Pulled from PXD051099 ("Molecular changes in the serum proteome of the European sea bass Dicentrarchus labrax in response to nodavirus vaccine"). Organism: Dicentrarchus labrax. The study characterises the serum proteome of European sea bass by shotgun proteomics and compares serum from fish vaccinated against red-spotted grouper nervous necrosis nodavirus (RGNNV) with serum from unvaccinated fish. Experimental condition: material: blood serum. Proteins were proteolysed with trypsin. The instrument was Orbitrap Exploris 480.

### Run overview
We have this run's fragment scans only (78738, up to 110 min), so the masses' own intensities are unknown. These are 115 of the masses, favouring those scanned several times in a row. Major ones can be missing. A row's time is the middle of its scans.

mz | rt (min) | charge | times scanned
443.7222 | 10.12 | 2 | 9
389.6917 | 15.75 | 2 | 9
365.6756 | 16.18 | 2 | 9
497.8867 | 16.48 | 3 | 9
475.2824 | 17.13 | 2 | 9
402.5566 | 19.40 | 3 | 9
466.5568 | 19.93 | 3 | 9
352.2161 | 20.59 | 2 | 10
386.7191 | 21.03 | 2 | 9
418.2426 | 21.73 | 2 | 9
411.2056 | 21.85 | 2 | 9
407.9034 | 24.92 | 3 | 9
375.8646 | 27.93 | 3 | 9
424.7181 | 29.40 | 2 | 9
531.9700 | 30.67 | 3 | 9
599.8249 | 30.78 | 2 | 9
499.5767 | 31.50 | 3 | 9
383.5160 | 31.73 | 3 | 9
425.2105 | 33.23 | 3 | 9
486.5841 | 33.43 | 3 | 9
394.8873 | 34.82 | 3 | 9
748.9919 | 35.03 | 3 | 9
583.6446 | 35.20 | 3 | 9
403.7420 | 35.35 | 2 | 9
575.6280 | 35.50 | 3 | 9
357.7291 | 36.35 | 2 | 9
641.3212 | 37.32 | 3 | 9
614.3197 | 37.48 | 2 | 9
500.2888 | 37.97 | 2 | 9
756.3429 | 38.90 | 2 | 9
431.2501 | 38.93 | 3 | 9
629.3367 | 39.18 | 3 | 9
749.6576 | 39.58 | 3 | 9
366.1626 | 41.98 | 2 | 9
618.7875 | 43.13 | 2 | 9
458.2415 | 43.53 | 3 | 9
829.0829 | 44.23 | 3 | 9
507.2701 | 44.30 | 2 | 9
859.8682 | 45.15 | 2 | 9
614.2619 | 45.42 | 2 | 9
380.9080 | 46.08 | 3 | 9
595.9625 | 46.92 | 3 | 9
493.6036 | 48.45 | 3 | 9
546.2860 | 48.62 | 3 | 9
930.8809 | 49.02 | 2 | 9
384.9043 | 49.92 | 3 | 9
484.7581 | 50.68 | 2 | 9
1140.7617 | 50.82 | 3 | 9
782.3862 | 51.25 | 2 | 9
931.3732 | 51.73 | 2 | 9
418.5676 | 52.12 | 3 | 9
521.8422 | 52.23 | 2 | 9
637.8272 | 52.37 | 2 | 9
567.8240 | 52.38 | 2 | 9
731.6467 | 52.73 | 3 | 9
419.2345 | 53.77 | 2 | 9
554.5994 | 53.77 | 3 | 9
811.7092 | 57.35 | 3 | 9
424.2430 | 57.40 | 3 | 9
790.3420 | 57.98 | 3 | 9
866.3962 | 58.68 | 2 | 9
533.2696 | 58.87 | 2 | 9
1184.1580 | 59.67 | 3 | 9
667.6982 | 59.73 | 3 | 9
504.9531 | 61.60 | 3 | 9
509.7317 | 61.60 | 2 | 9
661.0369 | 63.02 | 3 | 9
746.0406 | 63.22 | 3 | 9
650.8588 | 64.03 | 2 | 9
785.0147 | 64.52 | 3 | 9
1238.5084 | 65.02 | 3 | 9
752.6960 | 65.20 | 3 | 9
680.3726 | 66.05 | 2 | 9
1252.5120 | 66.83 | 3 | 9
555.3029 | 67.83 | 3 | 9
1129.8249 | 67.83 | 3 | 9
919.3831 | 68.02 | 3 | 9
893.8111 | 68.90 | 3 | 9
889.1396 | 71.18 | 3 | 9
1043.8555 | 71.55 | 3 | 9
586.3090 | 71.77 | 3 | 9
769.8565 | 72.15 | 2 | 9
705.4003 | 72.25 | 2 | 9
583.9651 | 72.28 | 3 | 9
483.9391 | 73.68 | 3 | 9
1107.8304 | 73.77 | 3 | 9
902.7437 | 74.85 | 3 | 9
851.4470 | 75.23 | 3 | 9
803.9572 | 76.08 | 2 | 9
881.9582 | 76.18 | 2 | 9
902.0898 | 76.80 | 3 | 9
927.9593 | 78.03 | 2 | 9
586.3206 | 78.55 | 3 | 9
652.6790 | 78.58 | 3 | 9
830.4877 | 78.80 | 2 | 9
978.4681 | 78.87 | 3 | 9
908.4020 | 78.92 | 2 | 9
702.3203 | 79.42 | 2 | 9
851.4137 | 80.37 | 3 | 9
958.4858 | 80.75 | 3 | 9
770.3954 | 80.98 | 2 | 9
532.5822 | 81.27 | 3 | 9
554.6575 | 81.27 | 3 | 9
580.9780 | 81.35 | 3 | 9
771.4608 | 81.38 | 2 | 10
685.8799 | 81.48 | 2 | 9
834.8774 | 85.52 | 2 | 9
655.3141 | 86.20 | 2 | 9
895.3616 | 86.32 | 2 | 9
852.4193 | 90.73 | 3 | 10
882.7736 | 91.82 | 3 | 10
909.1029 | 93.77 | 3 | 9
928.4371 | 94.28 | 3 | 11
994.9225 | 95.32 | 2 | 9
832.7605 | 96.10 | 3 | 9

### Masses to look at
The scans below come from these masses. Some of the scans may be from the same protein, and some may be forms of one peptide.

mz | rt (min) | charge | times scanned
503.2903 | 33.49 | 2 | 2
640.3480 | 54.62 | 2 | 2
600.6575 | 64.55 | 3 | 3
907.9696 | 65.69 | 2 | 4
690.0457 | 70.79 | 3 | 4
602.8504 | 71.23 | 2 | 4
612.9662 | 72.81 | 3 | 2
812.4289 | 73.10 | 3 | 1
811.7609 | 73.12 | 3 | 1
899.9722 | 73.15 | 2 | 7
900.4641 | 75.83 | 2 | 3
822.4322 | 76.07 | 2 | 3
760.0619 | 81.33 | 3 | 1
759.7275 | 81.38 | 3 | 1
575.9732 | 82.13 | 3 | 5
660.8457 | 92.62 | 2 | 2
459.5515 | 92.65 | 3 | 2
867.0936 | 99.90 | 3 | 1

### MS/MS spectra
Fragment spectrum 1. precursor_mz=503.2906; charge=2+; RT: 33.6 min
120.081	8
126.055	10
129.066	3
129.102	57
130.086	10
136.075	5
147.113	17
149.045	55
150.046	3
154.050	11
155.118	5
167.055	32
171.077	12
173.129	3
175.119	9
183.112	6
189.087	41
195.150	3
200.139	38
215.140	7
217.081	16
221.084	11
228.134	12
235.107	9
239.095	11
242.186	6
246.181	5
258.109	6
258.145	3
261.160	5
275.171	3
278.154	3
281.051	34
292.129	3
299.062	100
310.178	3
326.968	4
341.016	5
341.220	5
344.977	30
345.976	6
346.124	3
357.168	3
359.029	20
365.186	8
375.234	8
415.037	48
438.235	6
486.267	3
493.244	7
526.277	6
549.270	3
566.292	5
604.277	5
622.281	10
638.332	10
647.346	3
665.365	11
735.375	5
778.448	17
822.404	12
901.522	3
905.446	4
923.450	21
Likeliest peptide: NIIVQYQK, probability 0.99
Peak annotations: y1-H2O = 129.102 | a2 = 200.139 | y1 = 147.113 | y6 = 778.448 | b2 = 228.134 | y5 = 665.365 | y1-NH3 = 130.086 | y3 = 438.235 | b3 = 341.220 | y4 = 566.292 | immonium Y = 136.075 | y2 = 275.171 | y2-NH3 = 258.145 | y4-NH3 = 549.270
Probably co-isolated: SEELKTSLEQSMK/3 at m/z 503.92, with b2 = 217.081 | y2 = 278.154 | b3 = 346.124 | y3 = 365.186 | y4 = 493.244 | y6 = 735.375 | y7 = 822.404 | y8 = 923.450

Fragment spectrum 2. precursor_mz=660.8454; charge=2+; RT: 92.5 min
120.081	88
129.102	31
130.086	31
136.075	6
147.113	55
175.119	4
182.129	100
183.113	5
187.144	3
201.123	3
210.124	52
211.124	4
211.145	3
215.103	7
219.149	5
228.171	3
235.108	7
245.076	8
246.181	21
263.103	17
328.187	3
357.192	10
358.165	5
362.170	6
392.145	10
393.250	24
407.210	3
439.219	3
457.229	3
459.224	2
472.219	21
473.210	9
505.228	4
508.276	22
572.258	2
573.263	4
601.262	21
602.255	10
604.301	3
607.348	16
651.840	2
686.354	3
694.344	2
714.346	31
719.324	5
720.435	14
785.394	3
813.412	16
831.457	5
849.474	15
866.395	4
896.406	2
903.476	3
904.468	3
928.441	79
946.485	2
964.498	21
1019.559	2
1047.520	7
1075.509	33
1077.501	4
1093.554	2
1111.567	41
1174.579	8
Likeliest peptide: no reliable match

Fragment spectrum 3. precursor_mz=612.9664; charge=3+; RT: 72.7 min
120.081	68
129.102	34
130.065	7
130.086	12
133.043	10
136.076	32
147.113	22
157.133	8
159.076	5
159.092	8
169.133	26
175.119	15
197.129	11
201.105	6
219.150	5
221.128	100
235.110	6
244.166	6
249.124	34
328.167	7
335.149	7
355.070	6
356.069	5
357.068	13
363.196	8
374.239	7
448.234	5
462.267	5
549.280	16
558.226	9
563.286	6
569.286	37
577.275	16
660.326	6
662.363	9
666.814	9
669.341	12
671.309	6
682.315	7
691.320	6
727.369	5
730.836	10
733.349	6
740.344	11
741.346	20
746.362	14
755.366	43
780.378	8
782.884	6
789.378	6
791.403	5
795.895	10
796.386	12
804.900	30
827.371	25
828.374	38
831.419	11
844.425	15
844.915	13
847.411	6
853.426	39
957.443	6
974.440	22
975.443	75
Likeliest peptide: MPVGDAITGNQILDQVK with a calcium ion in place of two protons (+37.947 Da) (unlocalised), probability 0.40 / anything else, probability 0.60
Peak annotations: y14²⁺ = 755.366 | y16²⁺ = 853.426 | y16³⁺ = 569.286 | y1-H2O = 129.102 | y15²⁺ = 804.900 | y1 = 147.113 | y10²⁺ = 577.275 | y16-H2O²⁺ = 844.425 | y14-H2O²⁺ = 746.362 | y16-NH3²⁺ = 844.915 | y12²⁺ = 669.341 | y15-NH3²⁺ = 796.386 | y1-NH3 = 130.086 | y15-H2O²⁺ = 795.895 | y3 = 374.239 | b3 = 328.167 | a2 = 201.105

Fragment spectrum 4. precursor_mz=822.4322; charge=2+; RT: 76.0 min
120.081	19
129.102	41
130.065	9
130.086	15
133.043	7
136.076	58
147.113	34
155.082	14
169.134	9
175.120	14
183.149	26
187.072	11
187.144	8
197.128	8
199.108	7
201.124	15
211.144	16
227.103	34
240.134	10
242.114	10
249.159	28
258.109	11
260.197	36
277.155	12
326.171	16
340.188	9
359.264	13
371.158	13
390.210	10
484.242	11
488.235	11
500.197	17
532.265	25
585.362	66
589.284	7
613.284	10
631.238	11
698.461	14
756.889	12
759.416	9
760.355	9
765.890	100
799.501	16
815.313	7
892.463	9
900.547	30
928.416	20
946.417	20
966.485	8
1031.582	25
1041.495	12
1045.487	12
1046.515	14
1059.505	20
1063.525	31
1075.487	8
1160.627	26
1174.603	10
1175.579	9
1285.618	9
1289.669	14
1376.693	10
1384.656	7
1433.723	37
Likeliest peptide: LPGSEEMTTLPEVLK, probability 0.99
Peak annotations: y14²⁺ = 765.890 | y5 = 585.362 | y1-H2O = 129.102 | y13 = 1433.723 | y2 = 260.197 | y1 = 147.113 | internal PE = 227.103 | y8 = 900.547 | a2 = 183.149 | y10 = 1160.627 | y9 = 1031.582 | b9-H2O = 928.416 | b10 = 1059.505 | b9 = 946.417 | internal PGSEE = 500.197 | y7 = 799.501 | internal PEV = 326.171 | b2 = 211.144 | y1-NH3 = 130.086 | y11 = 1289.669 | internal PG = 155.082 | internal PGSE = 371.158 | y3 = 359.264 | y14-H2O²⁺ = 756.889 | b10-H2O = 1041.495 | b5 = 484.242 | internal PGSEEM = 631.238 | internal PGS = 242.114 | y12 = 1376.693 | b6 = 613.284 | internal LPE = 340.188 | b13 = 1384.656 | internal PE-CO = 199.108

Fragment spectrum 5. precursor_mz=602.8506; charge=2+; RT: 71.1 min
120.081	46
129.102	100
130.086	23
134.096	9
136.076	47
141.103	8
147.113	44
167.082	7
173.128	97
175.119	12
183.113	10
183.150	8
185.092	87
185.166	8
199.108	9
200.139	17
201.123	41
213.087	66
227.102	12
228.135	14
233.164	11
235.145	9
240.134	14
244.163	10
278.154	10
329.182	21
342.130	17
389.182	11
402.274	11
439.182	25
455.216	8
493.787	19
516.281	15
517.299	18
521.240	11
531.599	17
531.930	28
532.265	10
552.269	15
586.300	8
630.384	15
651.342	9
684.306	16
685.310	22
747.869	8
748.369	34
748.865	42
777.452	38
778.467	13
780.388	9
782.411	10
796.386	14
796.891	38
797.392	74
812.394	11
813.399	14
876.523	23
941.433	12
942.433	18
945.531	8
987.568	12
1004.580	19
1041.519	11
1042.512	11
Likeliest peptide: TVQVFLDAAIK, probability 0.99
Peak annotations: y1-H2O = 129.102 | a2 = 173.128 | immonium F = 120.081 | y1 = 147.113 | b2 = 201.123 | y7 = 777.452 | y1-NH3 = 130.086 | y8 = 876.523 | b3 = 329.182 | y9 = 1004.580 | y9-H2O²⁺ = 493.787 | y5 = 517.299 | y6 = 630.384 | y4 = 402.274 | b2-H2O = 183.113

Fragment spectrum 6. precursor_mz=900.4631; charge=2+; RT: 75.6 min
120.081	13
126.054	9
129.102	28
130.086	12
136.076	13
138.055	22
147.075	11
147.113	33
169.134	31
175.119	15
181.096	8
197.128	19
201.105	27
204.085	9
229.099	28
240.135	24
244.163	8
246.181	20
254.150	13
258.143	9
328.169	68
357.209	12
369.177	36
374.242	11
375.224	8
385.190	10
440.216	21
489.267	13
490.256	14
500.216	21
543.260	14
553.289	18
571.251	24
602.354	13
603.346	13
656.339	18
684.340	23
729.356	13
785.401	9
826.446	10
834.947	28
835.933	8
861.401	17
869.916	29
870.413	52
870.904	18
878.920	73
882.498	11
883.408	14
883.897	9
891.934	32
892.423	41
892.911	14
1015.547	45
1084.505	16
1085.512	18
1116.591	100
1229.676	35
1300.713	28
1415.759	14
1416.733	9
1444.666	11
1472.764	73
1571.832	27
Likeliest peptide: MPVGDAITGN[Deamidated]QILDQVK, probability 0.45 / MPVGDAITGNQ[Deamidated]ILDQVK, probability 0.40 / MPVGDAITGNQILDQ[Deamidated]VK, probability 0.15
The doubt is over which residue is modified.
Peak annotations (top candidate): y10 = 1116.591 | y14 = 1472.764 | b3 = 328.169 | y9 = 1015.547 | internal PVGD = 369.177 | y11 = 1229.676 | y1 = 147.113 | internal PV-CO = 169.134 | b2 = 229.099 | y16²⁺ = 834.947 | y12 = 1300.713 | y1-H2O = 129.102 | a2 = 201.105 | y15 = 1571.832 | b6 = 571.251 | b7 = 684.340 | b5 = 500.216 | internal PVGDA = 440.216 | y2 = 246.181 | internal PV = 197.128 | b11 = 1085.512 | a6 = 543.260 | y13 = 1415.759 | y5 = 602.354 | y4 = 489.267 | internal PVG = 254.150 | y3-NH3 = 357.209 | y1-NH3 = 130.086 | y3 = 374.242 | b4 = 385.190

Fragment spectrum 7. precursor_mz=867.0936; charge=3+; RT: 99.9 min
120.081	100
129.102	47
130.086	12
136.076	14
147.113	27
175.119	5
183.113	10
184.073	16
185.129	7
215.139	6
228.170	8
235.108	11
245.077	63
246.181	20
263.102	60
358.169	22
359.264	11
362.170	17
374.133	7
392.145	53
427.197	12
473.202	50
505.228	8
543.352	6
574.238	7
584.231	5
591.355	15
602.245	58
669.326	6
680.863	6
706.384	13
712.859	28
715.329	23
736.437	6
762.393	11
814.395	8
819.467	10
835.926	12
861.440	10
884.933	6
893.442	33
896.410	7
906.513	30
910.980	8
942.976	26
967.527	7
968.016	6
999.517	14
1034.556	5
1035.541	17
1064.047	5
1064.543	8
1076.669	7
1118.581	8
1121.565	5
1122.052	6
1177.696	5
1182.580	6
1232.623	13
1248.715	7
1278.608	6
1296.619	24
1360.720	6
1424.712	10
Likeliest peptide: [Gln->pyro-Glu]-QVFDELVDFVKNM[Oxidation]ESLDTMLVK, probability 0.99
Peak annotations: immonium F = 120.081 | internal DE = 245.077 | internal FD = 263.102 | b5 = 602.245 | internal FDE = 392.145 | b4 = 473.202 | y1-H2O = 129.102 | y15²⁺ = 893.442 | y12²⁺ = 712.859 | y1 = 147.113 | y16²⁺ = 942.976 | y11 = 1296.619 | b6 = 715.329 | y2 = 246.181 | y9 = 1035.541 | internal VFD = 362.170 | y5 = 591.355 | y17²⁺ = 999.517 | y11-CH4SO = 1232.623 | y6 = 706.384 | y14²⁺ = 835.926 | y1-NH3 = 130.086 | internal FD-CO = 235.108 | y13²⁺ = 762.393 | y3 = 359.264 | y12 = 1424.712 | a2 = 183.113 | y15-CH4SO²⁺ = 861.440 | y7 = 819.467 | y16-CH4SO²⁺ = 910.980 | internal FDEL = 505.228 | y18²⁺ isotope = 1064.543 | y2-H2O = 228.170 | b7 = 814.395 | y10-CH4SO = 1118.581 | internal FDE-H2O = 374.133 | y10 = 1182.580 | y12-CH4SO²⁺ = 680.863 | y15-NH3²⁺ = 884.933 | y12-CH4SO = 1360.720 | y11-H2O = 1278.608 | y18²⁺ = 1064.047 | b5-H2O = 584.231

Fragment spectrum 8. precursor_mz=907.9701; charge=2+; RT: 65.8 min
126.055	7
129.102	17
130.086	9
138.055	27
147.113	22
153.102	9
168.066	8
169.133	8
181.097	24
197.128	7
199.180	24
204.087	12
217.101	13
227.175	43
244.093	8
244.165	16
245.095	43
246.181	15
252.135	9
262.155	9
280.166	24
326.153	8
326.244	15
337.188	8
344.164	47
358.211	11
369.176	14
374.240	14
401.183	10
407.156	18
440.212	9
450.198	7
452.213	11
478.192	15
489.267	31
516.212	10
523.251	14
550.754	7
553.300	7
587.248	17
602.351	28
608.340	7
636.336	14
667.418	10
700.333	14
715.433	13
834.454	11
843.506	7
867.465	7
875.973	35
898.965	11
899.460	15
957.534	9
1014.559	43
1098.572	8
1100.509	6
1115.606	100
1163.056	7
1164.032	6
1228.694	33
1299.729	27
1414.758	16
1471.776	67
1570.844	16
Likeliest peptide: M[Oxidation]PVGDAITGNQILDQVK, probability 0.99
Peak annotations: y10 = 1115.606 | y14 = 1471.776 | b3 = 344.164 | b2 = 245.095 | internal IL = 227.175 | y9 = 1014.559 | prec-CH4SO²⁺ = 875.973 | y11 = 1228.694 | y4 = 489.267 | y5 = 602.351 | y12 = 1299.729 | internal IL-CO = 199.180 | b3-CH4SO = 280.166 | b2-CH4SO = 181.097 | y1 = 147.113 | b6 = 587.248 | y1-H2O = 129.102 | y15 = 1570.844 | y13 = 1414.758 | y2 = 246.181 | prec-NH3²⁺ = 899.460 | b6-CH4SO = 523.251 | b7 = 700.333 | internal PVGD = 369.176 | y3 = 374.240 | b7-CH4SO = 636.336 | y6 = 715.433 | a2 = 217.101 | b5-CH4SO = 452.213 | y16²⁺ = 834.454 | prec-H2O²⁺ = 898.965 | b4 = 401.183 | b5 = 516.212 | y8 = 957.534 | internal PVGDA = 440.212 | y1-NH3 = 130.086 | y10-NH3 = 1098.572 | internal PV-CO = 169.133 | internal DQ = 244.093 | b3-H2O = 326.153 | b4-CH4SO = 337.188 | internal PV = 197.128 | internal PVGDAI = 553.300 | b11 = 1100.509

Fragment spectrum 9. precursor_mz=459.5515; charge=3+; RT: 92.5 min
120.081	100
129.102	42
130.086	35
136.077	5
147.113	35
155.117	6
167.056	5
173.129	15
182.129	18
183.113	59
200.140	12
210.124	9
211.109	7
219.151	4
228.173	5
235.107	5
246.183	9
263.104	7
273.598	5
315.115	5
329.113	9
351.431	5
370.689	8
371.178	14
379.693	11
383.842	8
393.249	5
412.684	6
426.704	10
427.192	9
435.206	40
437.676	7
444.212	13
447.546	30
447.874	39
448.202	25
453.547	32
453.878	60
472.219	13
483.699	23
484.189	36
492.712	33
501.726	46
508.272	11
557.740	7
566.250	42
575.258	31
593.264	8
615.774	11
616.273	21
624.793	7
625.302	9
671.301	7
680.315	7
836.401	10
Likeliest peptide: QVFDELVDFVK and a calcium ion in place of two protons (+37.947 Da), position not fixed by the fragments, probability 0.90
Peak annotations: immonium F = 120.081 | prec-NH3³⁺ = 453.878 | y8²⁺ = 501.726 | y9-H2O²⁺ = 566.250 | y1-H2O = 129.102 | y7-H2O²⁺ = 435.206 | y1 = 147.113 | y1-NH3 = 130.086 | prec-H2O³⁺ = 453.547 | y9²⁺ = 575.258 | y7²⁺ = 444.212 | b4-H2O = 472.219 | a2 = 200.140 | y4 = 508.272 | b2-H2O = 210.124 | y2 = 246.183 | y9³⁺ = 383.842 | internal FD = 263.104 | y10²⁺ = 624.793 | b2-NH3 = 211.109 | y3 = 393.249 | internal FD-CO = 235.107 | y2-H2O = 228.173

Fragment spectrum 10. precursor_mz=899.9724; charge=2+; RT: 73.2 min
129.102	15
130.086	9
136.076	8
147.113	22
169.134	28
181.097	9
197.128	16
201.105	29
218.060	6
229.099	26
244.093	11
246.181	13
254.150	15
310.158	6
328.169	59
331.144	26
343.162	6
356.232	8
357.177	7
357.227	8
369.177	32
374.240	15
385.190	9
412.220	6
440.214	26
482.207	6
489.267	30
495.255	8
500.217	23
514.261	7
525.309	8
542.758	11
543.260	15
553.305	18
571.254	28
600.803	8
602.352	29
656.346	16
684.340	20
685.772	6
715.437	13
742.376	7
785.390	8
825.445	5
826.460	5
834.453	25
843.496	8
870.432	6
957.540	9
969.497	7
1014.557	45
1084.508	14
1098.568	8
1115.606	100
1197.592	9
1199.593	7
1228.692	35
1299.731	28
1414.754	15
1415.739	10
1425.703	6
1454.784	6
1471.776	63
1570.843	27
Against scan 8, the neutral mass is about 16.00 Da lighter. Recurring here: that scan's y9, y10, y11, y12, y13, y14, y15 and y16²⁺. Shifted by that mass: that scan's b2 to 229.099, b3 to 328.169, b4 to 385.190, b5 to 500.217, b6 to 571.254.
Likeliest peptide: MPVGDAITGNQILDQVK, probability 0.99
Peak annotations: y10 = 1115.606 | y14 = 1471.776 | b3 = 328.169 | y9 = 1014.557 | y11 = 1228.692 | internal PVGD = 369.177 | y4 = 489.267 | y5 = 602.352 | a2 = 201.105 | y12 = 1299.731 | b6 = 571.254 | internal PV-CO = 169.134 | y15 = 1570.843 | b2 = 229.099 | internal PVGDA = 440.214 | y16²⁺ = 834.453 | b5 = 500.217 | y1 = 147.113 | b7 = 684.340 | internal PV = 197.128 | a7 = 656.346 | a6 = 543.260 | y3 = 374.240 | y1-H2O = 129.102 | internal PVG = 254.150 | y13 = 1414.754 | b11 = 1084.508 | y6 = 715.437 | y2 = 246.181 | internal DQ = 244.093 | y8 = 957.540 | b12 = 1197.592 | b4 = 385.190 | y1-NH3 = 130.086 | y3-H2O = 356.232 | y7 = 843.496 | b8 = 785.390 | internal LDQ = 357.177 | b5-H2O = 482.207 | b14 = 1425.703 | b3-H2O = 310.158 | internal DQV = 343.162 | y16-H2O²⁺ = 825.445 | y7-NH3 = 826.460

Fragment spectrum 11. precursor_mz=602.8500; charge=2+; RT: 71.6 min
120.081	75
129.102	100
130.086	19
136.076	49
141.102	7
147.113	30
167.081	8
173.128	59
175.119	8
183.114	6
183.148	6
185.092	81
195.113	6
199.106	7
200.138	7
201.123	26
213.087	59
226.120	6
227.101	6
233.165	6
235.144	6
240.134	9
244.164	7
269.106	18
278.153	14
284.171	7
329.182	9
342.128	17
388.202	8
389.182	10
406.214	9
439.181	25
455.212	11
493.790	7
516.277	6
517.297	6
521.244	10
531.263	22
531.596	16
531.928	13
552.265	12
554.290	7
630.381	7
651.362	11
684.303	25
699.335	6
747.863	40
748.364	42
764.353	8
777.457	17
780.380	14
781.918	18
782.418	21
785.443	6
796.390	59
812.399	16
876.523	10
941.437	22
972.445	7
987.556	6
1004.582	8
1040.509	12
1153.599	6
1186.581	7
Same precursor as scan 5. Recurring here: that scan's b2, b3, y1, y5, y6, y7, y8 and y9.
Likeliest peptide: TVQVFLDAAIK, probability 0.99
Peak annotations: y1-H2O = 129.102 | immonium F = 120.081 | a2 = 173.128 | y1 = 147.113 | b2 = 201.123 | y1-NH3 = 130.086 | y7 = 777.457 | y8 = 876.523 | b3 = 329.182 | y9 = 1004.582 | y9-H2O²⁺ = 493.790 | y6 = 630.381 | b2-H2O = 183.114 | y9-NH3 = 987.556 | y5 = 517.297

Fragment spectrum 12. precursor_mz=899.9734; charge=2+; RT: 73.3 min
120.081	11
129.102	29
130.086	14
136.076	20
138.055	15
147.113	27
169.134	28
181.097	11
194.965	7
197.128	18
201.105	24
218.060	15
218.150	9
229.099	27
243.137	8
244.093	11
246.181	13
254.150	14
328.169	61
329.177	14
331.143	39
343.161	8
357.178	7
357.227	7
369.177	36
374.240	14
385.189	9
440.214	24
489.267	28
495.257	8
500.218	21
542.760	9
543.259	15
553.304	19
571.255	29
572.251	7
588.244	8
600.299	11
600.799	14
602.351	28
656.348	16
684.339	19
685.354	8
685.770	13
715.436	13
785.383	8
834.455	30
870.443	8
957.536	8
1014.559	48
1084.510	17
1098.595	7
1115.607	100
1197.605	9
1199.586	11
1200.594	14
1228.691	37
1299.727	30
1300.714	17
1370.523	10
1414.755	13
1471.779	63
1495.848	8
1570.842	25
Same precursor as scan 10 and at about the same time. Shared peaks include scan 10's y9, y10, y11, y12, y13, y14, y15 and y16²⁺.
Likeliest peptide: MPVGDAITGNQILDQVK, probability 0.99
Peak annotations: y10 = 1115.607 | y14 = 1471.779 | b3 = 328.169 | y9 = 1014.559 | y11 = 1228.691 | internal PVGD = 369.177 | y12 = 1299.727 | y16²⁺ = 834.455 | b6 = 571.255 | y1-H2O = 129.102 | internal PV-CO = 169.134 | y5 = 602.351 | y4 = 489.267 | y1 = 147.113 | b2 = 229.099 | y15 = 1570.842 | a2 = 201.105 | internal PVGDA = 440.214 | b5 = 500.218 | b7 = 684.339 | internal PV = 197.128 | b11 = 1084.510 | a7 = 656.348 | a6 = 543.259 | y1-NH3 = 130.086 | y3 = 374.240 | internal PVG = 254.150 | y2 = 246.181 | y13 = 1414.755 | y6 = 715.436 | internal DQ = 244.093 | b12 = 1197.605 | b4 = 385.189 | y8 = 957.536 | b8 = 785.383 | internal DQV = 343.161 | internal LDQ = 357.178

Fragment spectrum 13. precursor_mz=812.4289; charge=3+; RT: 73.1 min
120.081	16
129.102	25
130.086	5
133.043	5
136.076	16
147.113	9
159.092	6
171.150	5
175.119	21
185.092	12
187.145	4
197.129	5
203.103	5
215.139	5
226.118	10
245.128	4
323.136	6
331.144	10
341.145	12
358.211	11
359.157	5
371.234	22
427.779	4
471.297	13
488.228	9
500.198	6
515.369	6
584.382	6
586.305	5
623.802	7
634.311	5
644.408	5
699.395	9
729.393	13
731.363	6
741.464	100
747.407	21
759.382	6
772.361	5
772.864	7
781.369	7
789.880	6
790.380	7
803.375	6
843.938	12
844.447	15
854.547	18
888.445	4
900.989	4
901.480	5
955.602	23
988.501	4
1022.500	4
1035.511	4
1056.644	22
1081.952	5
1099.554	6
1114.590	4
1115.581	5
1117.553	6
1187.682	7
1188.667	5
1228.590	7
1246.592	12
Likeliest peptide: ETQFKLPGSEEMTTLPEVLKR via the M+2 peak, probability 0.99
Peak annotations: y6 = 741.464 | y8 = 955.602 | y9 = 1056.644 | y6²⁺ = 371.234 | b6 = 747.407 | y1 = 175.119 | y7 = 854.547 | immonium F = 120.081 | b7 = 844.447 | b6-H2O = 729.393 | y15²⁺ = 843.938 | b3-H2O = 341.145 | b11 = 1246.592 | b14-H2O²⁺ = 781.369 | b11²⁺ = 623.802 | y10 = 1187.682 | b11-H2O = 1228.590 | b14²⁺ = 790.380 | b10 = 1117.553 | internal PGSEE = 500.198 | b10-H2O = 1099.554 | y4 = 515.369 | a2 = 203.103 | b5 = 634.311 | internal TL-H2O = 197.129 | y5 = 644.408 | b3 = 359.157 | b8 = 901.480 | internal TL = 215.139 | y7²⁺ = 427.779 | internal TL-CO = 187.145 | b9 = 988.501

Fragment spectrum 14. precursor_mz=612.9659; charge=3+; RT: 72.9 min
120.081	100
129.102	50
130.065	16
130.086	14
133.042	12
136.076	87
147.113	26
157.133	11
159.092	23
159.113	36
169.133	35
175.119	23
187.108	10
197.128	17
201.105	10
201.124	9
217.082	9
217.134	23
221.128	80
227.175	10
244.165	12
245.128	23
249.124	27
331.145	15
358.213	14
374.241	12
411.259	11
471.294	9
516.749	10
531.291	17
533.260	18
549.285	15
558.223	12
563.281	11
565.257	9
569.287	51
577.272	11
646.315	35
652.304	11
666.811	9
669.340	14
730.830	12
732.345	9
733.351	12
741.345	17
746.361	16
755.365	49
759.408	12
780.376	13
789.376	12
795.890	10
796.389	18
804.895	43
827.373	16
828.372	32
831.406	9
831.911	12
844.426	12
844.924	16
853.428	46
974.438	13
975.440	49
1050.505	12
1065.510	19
Likeliest peptide: MPVGDAITGNQILDQVK + a calcium ion in place of two protons (+37.947 Da) (site open), probability 0.40 / anything else, probability 0.60
Peak annotations: y16³⁺ = 569.287 | y1-H2O = 129.102 | y14²⁺ = 755.365 | y16²⁺ = 853.428 | y15²⁺ = 804.895 | y1 = 147.113 | y15-NH3²⁺ = 796.389 | y16-NH3²⁺ = 844.924 | y14-H2O²⁺ = 746.361 | y1-NH3 = 130.086 | y12²⁺ = 669.340 | y16-H2O²⁺ = 844.426 | y3 = 374.241 | y10²⁺ = 577.272 | a2 = 201.105 | y15-H2O²⁺ = 795.890

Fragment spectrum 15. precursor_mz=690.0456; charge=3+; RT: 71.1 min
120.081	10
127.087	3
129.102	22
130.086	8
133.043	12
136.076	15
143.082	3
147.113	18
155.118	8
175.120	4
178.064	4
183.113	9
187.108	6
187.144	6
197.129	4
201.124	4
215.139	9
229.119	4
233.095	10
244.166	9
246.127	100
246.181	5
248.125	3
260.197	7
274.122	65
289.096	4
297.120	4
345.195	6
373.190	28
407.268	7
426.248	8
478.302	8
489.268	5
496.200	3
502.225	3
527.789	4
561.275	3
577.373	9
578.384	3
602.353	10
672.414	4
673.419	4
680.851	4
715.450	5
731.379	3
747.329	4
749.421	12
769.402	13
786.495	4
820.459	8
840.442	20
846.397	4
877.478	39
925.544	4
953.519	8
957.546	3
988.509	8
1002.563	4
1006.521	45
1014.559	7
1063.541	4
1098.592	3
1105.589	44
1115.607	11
Compared with scan 12, this peptide measures about 269.18 Da heavier. The peaks in common include scan 12's y1, y2, y4, y5, y8, y9 and y10. Shifted by that mass: scan 12's b5 to 769.402 (b7 here), b6 to 840.442 (b8 here), b7 to 953.519 (b9 here).
Likeliest peptide: LRMPVGDAITGNQILDQVK, probability 0.99
Peak annotations: y1-H2O = 129.102 | b8 = 840.442 | y1 = 147.113 | b7 = 769.402 | y10 = 1115.607 | y5 = 602.353 | b9 = 953.519 | y1-NH3 = 130.086 | y9 = 1014.559 | y4 = 489.268 | y2 = 246.181 | b10²⁺ = 527.789 | y10-NH3 = 1098.592 | y8 = 957.546 | b2-NH3²⁺ = 127.087
Probably co-isolated: C[Carbamidomethyl]LVEGAGDVAFIK/2 at m/z 689.85, with y2 = 260.197 | b2 = 274.122 | b3 = 373.190 | y3 = 407.268 | y4 = 478.302 | y5 = 577.373 | y7 = 749.421 | y8 = 820.459 | y9 = 877.478 | y10 = 1006.521 | y11 = 1105.589

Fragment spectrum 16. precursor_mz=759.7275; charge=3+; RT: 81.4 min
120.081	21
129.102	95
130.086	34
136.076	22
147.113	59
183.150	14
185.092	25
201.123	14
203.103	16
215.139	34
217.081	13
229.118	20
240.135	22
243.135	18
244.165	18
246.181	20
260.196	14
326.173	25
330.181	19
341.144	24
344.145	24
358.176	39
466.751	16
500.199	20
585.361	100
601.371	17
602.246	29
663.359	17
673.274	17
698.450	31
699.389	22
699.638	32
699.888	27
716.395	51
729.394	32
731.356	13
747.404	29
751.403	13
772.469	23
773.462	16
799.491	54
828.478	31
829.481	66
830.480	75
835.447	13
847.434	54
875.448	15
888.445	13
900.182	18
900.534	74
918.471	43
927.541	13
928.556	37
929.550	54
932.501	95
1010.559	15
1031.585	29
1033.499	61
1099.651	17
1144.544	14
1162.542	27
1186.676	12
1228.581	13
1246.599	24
Relative to scan 4, the neutral mass is about 633.31 Da heavier. Recurring here: scan 4's y1, y2, y5, y7, y8 and y9. Moved by the same mass: that scan's b6 to 1246.599 (b11 here).
Likeliest peptide: ETQFKLPGSEEMTTLPEVLK, probability 0.90
Peak annotations: y5 = 585.361 | y1-H2O = 129.102 | y8 = 900.534 | y1 = 147.113 | y7 = 799.491 | y1-NH3 = 130.086 | b6-H2O = 729.394 | y6 = 698.450 | y9 = 1031.585 | b6 = 747.404 | internal PEV = 326.173 | b11 = 1246.599 | b3-H2O = 341.144 | immonium F = 120.081 | internal PGSEE = 500.199 | a2 = 203.103 | y2 = 260.196 | b11-H2O = 1228.581

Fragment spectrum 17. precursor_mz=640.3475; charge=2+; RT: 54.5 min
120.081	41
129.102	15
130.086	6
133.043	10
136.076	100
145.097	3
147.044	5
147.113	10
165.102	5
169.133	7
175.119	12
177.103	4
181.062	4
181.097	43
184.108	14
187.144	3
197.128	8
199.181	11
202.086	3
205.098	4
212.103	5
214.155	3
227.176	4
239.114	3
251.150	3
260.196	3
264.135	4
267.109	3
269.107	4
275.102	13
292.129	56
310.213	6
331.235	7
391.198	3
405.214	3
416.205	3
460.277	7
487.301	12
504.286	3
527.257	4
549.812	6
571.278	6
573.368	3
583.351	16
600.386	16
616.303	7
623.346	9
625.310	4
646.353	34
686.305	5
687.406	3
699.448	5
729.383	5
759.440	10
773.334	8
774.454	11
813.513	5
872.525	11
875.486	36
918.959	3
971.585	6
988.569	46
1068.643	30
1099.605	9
Likeliest peptide: YQITSNIEALK, probability 0.99
Peak annotations: immonium Y = 136.076 | b2 = 292.129 | y9 = 988.569 | y8 = 875.486 | y1-H2O = 129.102 | b2-NH3 = 275.102 | y1 = 147.113 | y10-NH3 = 1099.605 | y4 = 460.277 | y3 = 331.235 | y1-NH3 = 130.086 | y10-H2O²⁺ = 549.812 | a2 = 264.135 | b3 = 405.214 | y2 = 260.196 | y5 = 573.368 | y6 = 687.406
Probably co-isolated: NPPVLIPSSVTR/2 at m/z 640.37, with y1 = 175.119 | b2 = 212.103 | y6 = 646.353 | y7 = 759.440 | y8 = 872.525 | y9 = 971.585 | y10 = 1068.643

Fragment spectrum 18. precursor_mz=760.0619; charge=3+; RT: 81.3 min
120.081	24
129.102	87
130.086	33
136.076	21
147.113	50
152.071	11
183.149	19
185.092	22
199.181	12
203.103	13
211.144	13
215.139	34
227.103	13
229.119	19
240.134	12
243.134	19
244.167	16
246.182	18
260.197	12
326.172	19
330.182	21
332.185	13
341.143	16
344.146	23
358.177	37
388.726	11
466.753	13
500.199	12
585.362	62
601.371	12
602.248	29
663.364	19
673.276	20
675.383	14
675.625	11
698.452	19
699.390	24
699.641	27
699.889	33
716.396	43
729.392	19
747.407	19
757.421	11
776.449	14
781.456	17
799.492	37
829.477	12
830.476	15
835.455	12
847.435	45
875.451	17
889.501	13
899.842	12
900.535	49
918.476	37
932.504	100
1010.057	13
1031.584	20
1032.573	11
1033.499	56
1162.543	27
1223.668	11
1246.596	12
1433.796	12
Likeliest peptide: ETQFKLPGSEEMTTLPEVLK via the M+1 peak, probability 0.90
Peak annotations: y1-H2O = 129.102 | y5 = 585.362 | y1 = 147.113 | y8 = 900.535 | y7 = 799.492 | y1-NH3 = 130.086 | immonium F = 120.081 | y9 = 1031.584 | internal PEV = 326.172 | b6 = 747.407 | b6-H2O = 729.392 | y6 = 698.452 | b3-H2O = 341.143 | a2 = 203.103 | b11 = 1246.596 | internal PGSEE = 500.199 | y2 = 260.197

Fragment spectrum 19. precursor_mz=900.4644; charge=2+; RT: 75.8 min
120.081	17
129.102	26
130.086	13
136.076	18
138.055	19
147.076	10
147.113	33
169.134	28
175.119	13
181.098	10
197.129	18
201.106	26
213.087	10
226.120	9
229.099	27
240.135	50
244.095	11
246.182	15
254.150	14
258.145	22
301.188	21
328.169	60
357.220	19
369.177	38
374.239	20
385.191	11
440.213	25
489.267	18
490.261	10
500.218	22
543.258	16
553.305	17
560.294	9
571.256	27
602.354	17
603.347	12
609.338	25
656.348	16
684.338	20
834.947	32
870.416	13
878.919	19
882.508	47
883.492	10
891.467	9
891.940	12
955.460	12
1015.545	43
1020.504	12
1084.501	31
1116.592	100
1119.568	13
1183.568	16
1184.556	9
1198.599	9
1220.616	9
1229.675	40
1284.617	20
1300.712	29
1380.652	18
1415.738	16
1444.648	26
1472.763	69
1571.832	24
Relative to scan 12, this peptide measures about 0.98 Da heavier. Shared peaks include that scan's b5, b6, b7, y1, y2, y3, y4 and y5. Moved by the same mass: scan 12's y9 to 1015.545, y10 to 1116.592, y11 to 1229.675, y12 to 1300.712, y13 to 1415.738.
Likeliest peptide: MPVGDAITGN[Deamidated]QILDQVK, probability 0.60 / MPVGDAITGNQ[Deamidated]ILDQVK, probability 0.40
The doubt is over which residue is modified.
Peak annotations (top candidate): y10 = 1116.592 | y14 = 1472.763 | b3 = 328.169 | y9 = 1015.545 | y11 = 1229.675 | internal PVGD = 369.177 | y1 = 147.113 | y16²⁺ = 834.947 | y12 = 1300.712 | internal PV-CO = 169.134 | b2 = 229.099 | b6 = 571.256 | a2 = 201.106 | y1-H2O = 129.102 | internal PVGDA = 440.213 | y15 = 1571.832 | b5 = 500.218 | y3 = 374.239 | b7 = 684.338 | internal PV = 197.129 | y4 = 489.267 | y5 = 602.354 | a7 = 656.348 | y13 = 1415.738 | a6 = 543.258 | y2 = 246.182 | internal PVG = 254.150 | y1-NH3 = 130.086 | b4 = 385.191 | internal N[Deamidated]Q = 244.095 | prec-H2O²⁺ = 891.467

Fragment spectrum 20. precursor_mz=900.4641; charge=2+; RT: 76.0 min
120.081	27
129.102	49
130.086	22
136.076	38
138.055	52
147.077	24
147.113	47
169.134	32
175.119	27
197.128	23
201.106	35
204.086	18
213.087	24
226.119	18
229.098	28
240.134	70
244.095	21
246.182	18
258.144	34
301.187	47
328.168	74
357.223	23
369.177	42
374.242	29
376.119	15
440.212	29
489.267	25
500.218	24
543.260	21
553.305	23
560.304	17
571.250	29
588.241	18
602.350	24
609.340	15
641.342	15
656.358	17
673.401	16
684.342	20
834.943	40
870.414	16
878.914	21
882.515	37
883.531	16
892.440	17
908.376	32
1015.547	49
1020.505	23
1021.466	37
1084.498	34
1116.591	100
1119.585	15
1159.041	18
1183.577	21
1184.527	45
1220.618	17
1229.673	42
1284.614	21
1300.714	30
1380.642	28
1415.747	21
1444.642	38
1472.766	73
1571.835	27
Compared with scan 12, this peptide measures about 0.98 Da heavier. Shared peaks include that scan's b5, b6, b7, y1, y2, y3, y4 and y5. Moved by the same mass: scan 12's y9 to 1015.547, y10 to 1116.591, y11 to 1229.673, y12 to 1300.714, y13 to 1415.747.
Likeliest peptide: MPVGDAITGN[Deamidated]QILDQVK, probability 0.55 / MPVGDAITGNQ[Deamidated]ILDQVK, probability 0.40
The doubt is over which residue is modified.
Peak annotations (top candidate): y10 = 1116.591 | b3 = 328.168 | y14 = 1472.766 | y1-H2O = 129.102 | y9 = 1015.547 | y1 = 147.113 | y11 = 1229.673 | internal PVGD = 369.177 | y16²⁺ = 834.943 | a2 = 201.106 | y12 = 1300.714 | y3 = 374.242 | internal PVGDA = 440.212 | b6 = 571.250 | b2 = 229.098 | y15 = 1571.835 | y4 = 489.267 | b5 = 500.218 | y5 = 602.350 | y1-NH3 = 130.086 | internal GDA = 244.095 | a6 = 543.260 | y13 = 1415.747 | b7 = 684.342 | y2 = 246.182

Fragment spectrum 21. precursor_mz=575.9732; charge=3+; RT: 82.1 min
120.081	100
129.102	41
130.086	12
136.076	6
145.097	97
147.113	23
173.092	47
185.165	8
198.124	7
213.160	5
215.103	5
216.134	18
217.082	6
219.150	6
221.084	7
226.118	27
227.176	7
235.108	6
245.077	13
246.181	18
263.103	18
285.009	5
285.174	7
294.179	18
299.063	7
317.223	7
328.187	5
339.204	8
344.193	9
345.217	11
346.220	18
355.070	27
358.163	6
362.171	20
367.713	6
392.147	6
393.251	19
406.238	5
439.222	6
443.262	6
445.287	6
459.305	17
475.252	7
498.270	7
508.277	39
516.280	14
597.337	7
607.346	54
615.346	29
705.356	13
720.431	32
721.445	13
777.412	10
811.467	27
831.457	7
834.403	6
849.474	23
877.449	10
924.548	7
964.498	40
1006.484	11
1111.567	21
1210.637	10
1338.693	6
Compared with scan 9, this peptide measures about 349.27 Da heavier. The peaks in common include scan 9's y1, y2, y3 and y4.
Likeliest peptide: TASKQVFDELVDFVK, probability 0.99
Peak annotations: immonium F = 120.081 | a2 = 145.097 | y5 = 607.346 | b2 = 173.092 | y1-H2O = 129.102 | y8 = 964.498 | y4 = 508.277 | y6 = 720.431 | b6 = 615.346 | y7 = 849.474 | y1 = 147.113 | y9 = 1111.567 | internal VFD = 362.171 | y3 = 393.251 | internal FD = 263.103 | internal SK = 216.134 | y2 = 246.181 | b5 = 516.280 | internal DE = 245.077 | y1-NH3 = 130.086 | b9 = 1006.484 | y10 = 1210.637 | b8 = 877.449 | y13²⁺ = 777.412 | internal SKQ = 344.193 | internal LV-CO = 185.165 | internal SK-H2O = 198.124 | y7-H2O = 831.457 | b6-H2O = 597.337 | b5-H2O = 498.270 | internal LVDF = 475.252 | internal FDE = 392.147 | internal SKQV = 443.262 | b8²⁺ = 439.222 | internal FD-CO = 235.108 | internal DE-CO = 217.082 | internal DEL = 358.163 | y11 = 1338.693 | internal VD = 215.103 | internal LV = 213.160 | internal LVD = 328.187

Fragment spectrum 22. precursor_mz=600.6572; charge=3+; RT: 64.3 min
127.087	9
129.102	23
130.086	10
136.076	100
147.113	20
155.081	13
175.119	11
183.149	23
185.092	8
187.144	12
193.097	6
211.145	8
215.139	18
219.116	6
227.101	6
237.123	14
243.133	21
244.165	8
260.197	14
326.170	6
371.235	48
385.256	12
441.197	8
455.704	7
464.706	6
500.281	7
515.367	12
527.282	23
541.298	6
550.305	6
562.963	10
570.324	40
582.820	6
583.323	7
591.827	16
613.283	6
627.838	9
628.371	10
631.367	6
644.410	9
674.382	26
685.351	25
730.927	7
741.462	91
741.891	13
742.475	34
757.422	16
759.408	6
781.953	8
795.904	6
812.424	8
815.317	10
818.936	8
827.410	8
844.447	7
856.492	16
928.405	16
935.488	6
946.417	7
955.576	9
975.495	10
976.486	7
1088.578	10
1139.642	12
Relative to scan 4, the neutral mass is about 156.10 Da heavier. Recurring here: that scan's b2, b6 and b9. Moved by the same mass: that scan's y3 to 515.367 (y4 here), y5 to 741.462 (y6 here).
Likeliest peptide: LPGSEEMTTLPEVLKR, probability 0.99
Peak annotations: y6 = 741.462 | y6²⁺ = 371.235 | a2 = 183.149 | b9-H2O = 928.405 | y4 = 515.367 | y1 = 175.119 | y15³⁺ = 562.963 | y5 = 644.410 | b2 = 211.145 | b9 = 946.417 | internal PEV = 326.170 | b6 = 613.283
Probably co-isolated: YGPLDDPSVVEKDLPR/3 at m/z 600.64, with y3 = 385.256 | y4 = 500.281 | y6 = 757.422 | y7 = 856.492 | y10 = 1139.642

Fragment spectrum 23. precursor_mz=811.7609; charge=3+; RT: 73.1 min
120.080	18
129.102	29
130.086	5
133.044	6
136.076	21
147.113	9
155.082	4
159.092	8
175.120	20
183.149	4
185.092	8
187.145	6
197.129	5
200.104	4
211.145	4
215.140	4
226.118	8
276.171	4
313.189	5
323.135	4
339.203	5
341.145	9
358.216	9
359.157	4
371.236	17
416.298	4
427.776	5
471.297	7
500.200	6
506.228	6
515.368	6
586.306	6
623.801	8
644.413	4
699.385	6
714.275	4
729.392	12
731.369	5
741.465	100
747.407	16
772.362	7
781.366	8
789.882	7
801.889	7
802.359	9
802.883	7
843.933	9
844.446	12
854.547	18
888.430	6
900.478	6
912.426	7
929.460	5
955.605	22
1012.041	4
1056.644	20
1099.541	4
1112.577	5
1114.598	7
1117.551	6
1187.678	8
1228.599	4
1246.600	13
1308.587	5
Relative to scan 16, this peptide measures about 156.10 Da heavier. The peaks in common include scan 16's b6 and b11. Moved by the same mass: that scan's y2 to 416.298 (y3 here), y5 to 741.465 (y6 here), y6 to 854.547 (y7 here), y7 to 955.605 (y8 here), y8 to 1056.644 (y9 here).
Likeliest peptide: ETQFKLPGSEEMTTLPEVLKR, probability 0.99
Peak annotations: y6 = 741.465 | y8 = 955.605 | y9 = 1056.644 | y1 = 175.120 | y7 = 854.547 | immonium F = 120.080 | y6²⁺ = 371.236 | b6 = 747.407 | b11 = 1246.600 | b7 = 844.446 | b6-H2O = 729.392 | y15²⁺ = 843.933 | b3-H2O = 341.145 | y10 = 1187.678 | b11²⁺ = 623.801 | b14-H2O²⁺ = 781.366 | internal PGSEE = 500.200 | y16²⁺ = 900.478 | b10 = 1117.551 | b4 = 506.228 | y4 = 515.368 | internal TL-CO = 187.145 | y7²⁺ = 427.776 | internal TL-H2O = 197.129 | b3 = 359.157 | internal TL = 215.140 | y3 = 416.298 | y5 = 644.413 | internal PG = 155.082 | internal LP-CO = 183.149 | b10-H2O = 1099.541 | internal LP = 211.145 | internal FK = 276.171 | b11-H2O = 1228.599

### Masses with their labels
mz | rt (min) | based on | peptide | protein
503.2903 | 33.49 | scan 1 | NIIVQYQK | apobb.1
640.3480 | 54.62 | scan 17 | YQITSNIEALK | apobb.1
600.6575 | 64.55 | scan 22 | LPGSEEMTTLPEVLKR | apobb.1
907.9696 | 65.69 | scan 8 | M[Oxidation]PVGDAITGNQILDQVK | apobb.1
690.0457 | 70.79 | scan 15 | LRMPVGDAITGNQILDQVK | apobb.1
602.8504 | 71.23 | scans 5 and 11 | TVQVFLDAAIK | apobb.1
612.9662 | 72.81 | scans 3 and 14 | MPVGDAITGNQILDQVK with a calcium ion in place of two protons (+37.947 Da) (unlocalised) (only a guess) | apobb.1, if the peptide is right
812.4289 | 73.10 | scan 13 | ETQFKLPGSEEMTTLPEVLKR via the M+2 peak | apobb.1
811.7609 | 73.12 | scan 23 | ETQFKLPGSEEMTTLPEVLKR | apobb.1
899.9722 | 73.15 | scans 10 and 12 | MPVGDAITGNQILDQVK | apobb.1
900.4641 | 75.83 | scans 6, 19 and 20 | MPVGDAITGN[Deamidated]QILDQVK (site uncertain) | apobb.1
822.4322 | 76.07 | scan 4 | LPGSEEMTTLPEVLK | apobb.1
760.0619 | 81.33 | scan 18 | ETQFKLPGSEEMTTLPEVLK via the M+1 peak | apobb.1
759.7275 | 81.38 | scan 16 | ETQFKLPGSEEMTTLPEVLK | apobb.1
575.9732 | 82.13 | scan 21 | TASKQVFDELVDFVK | apobb.1
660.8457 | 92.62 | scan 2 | unknown | -
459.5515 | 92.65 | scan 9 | QVFDELVDFVK with a calcium ion in place of two protons (+37.947 Da); the site is not settled | apobb.1
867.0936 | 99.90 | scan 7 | [Gln->pyro-Glu]-QVFDELVDFVKNM[Oxidation]ESLDTMLVK | apobb.1

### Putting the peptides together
- Scans 1, 4, 5, 6, 7, 8, 9, 10, 11, 12, 13, 15, 16, 17, 18, 19, 20, 21, 22 and 23: 12 peptides of Vitellogenin domain-containing protein (apobb.1, A0A8C4GX89). These scans cover residues 3534-3544, 3574-3592, 3596-3616 and 3652-3696 of its 3807 residues. Scans 3 and 14 may belong here too.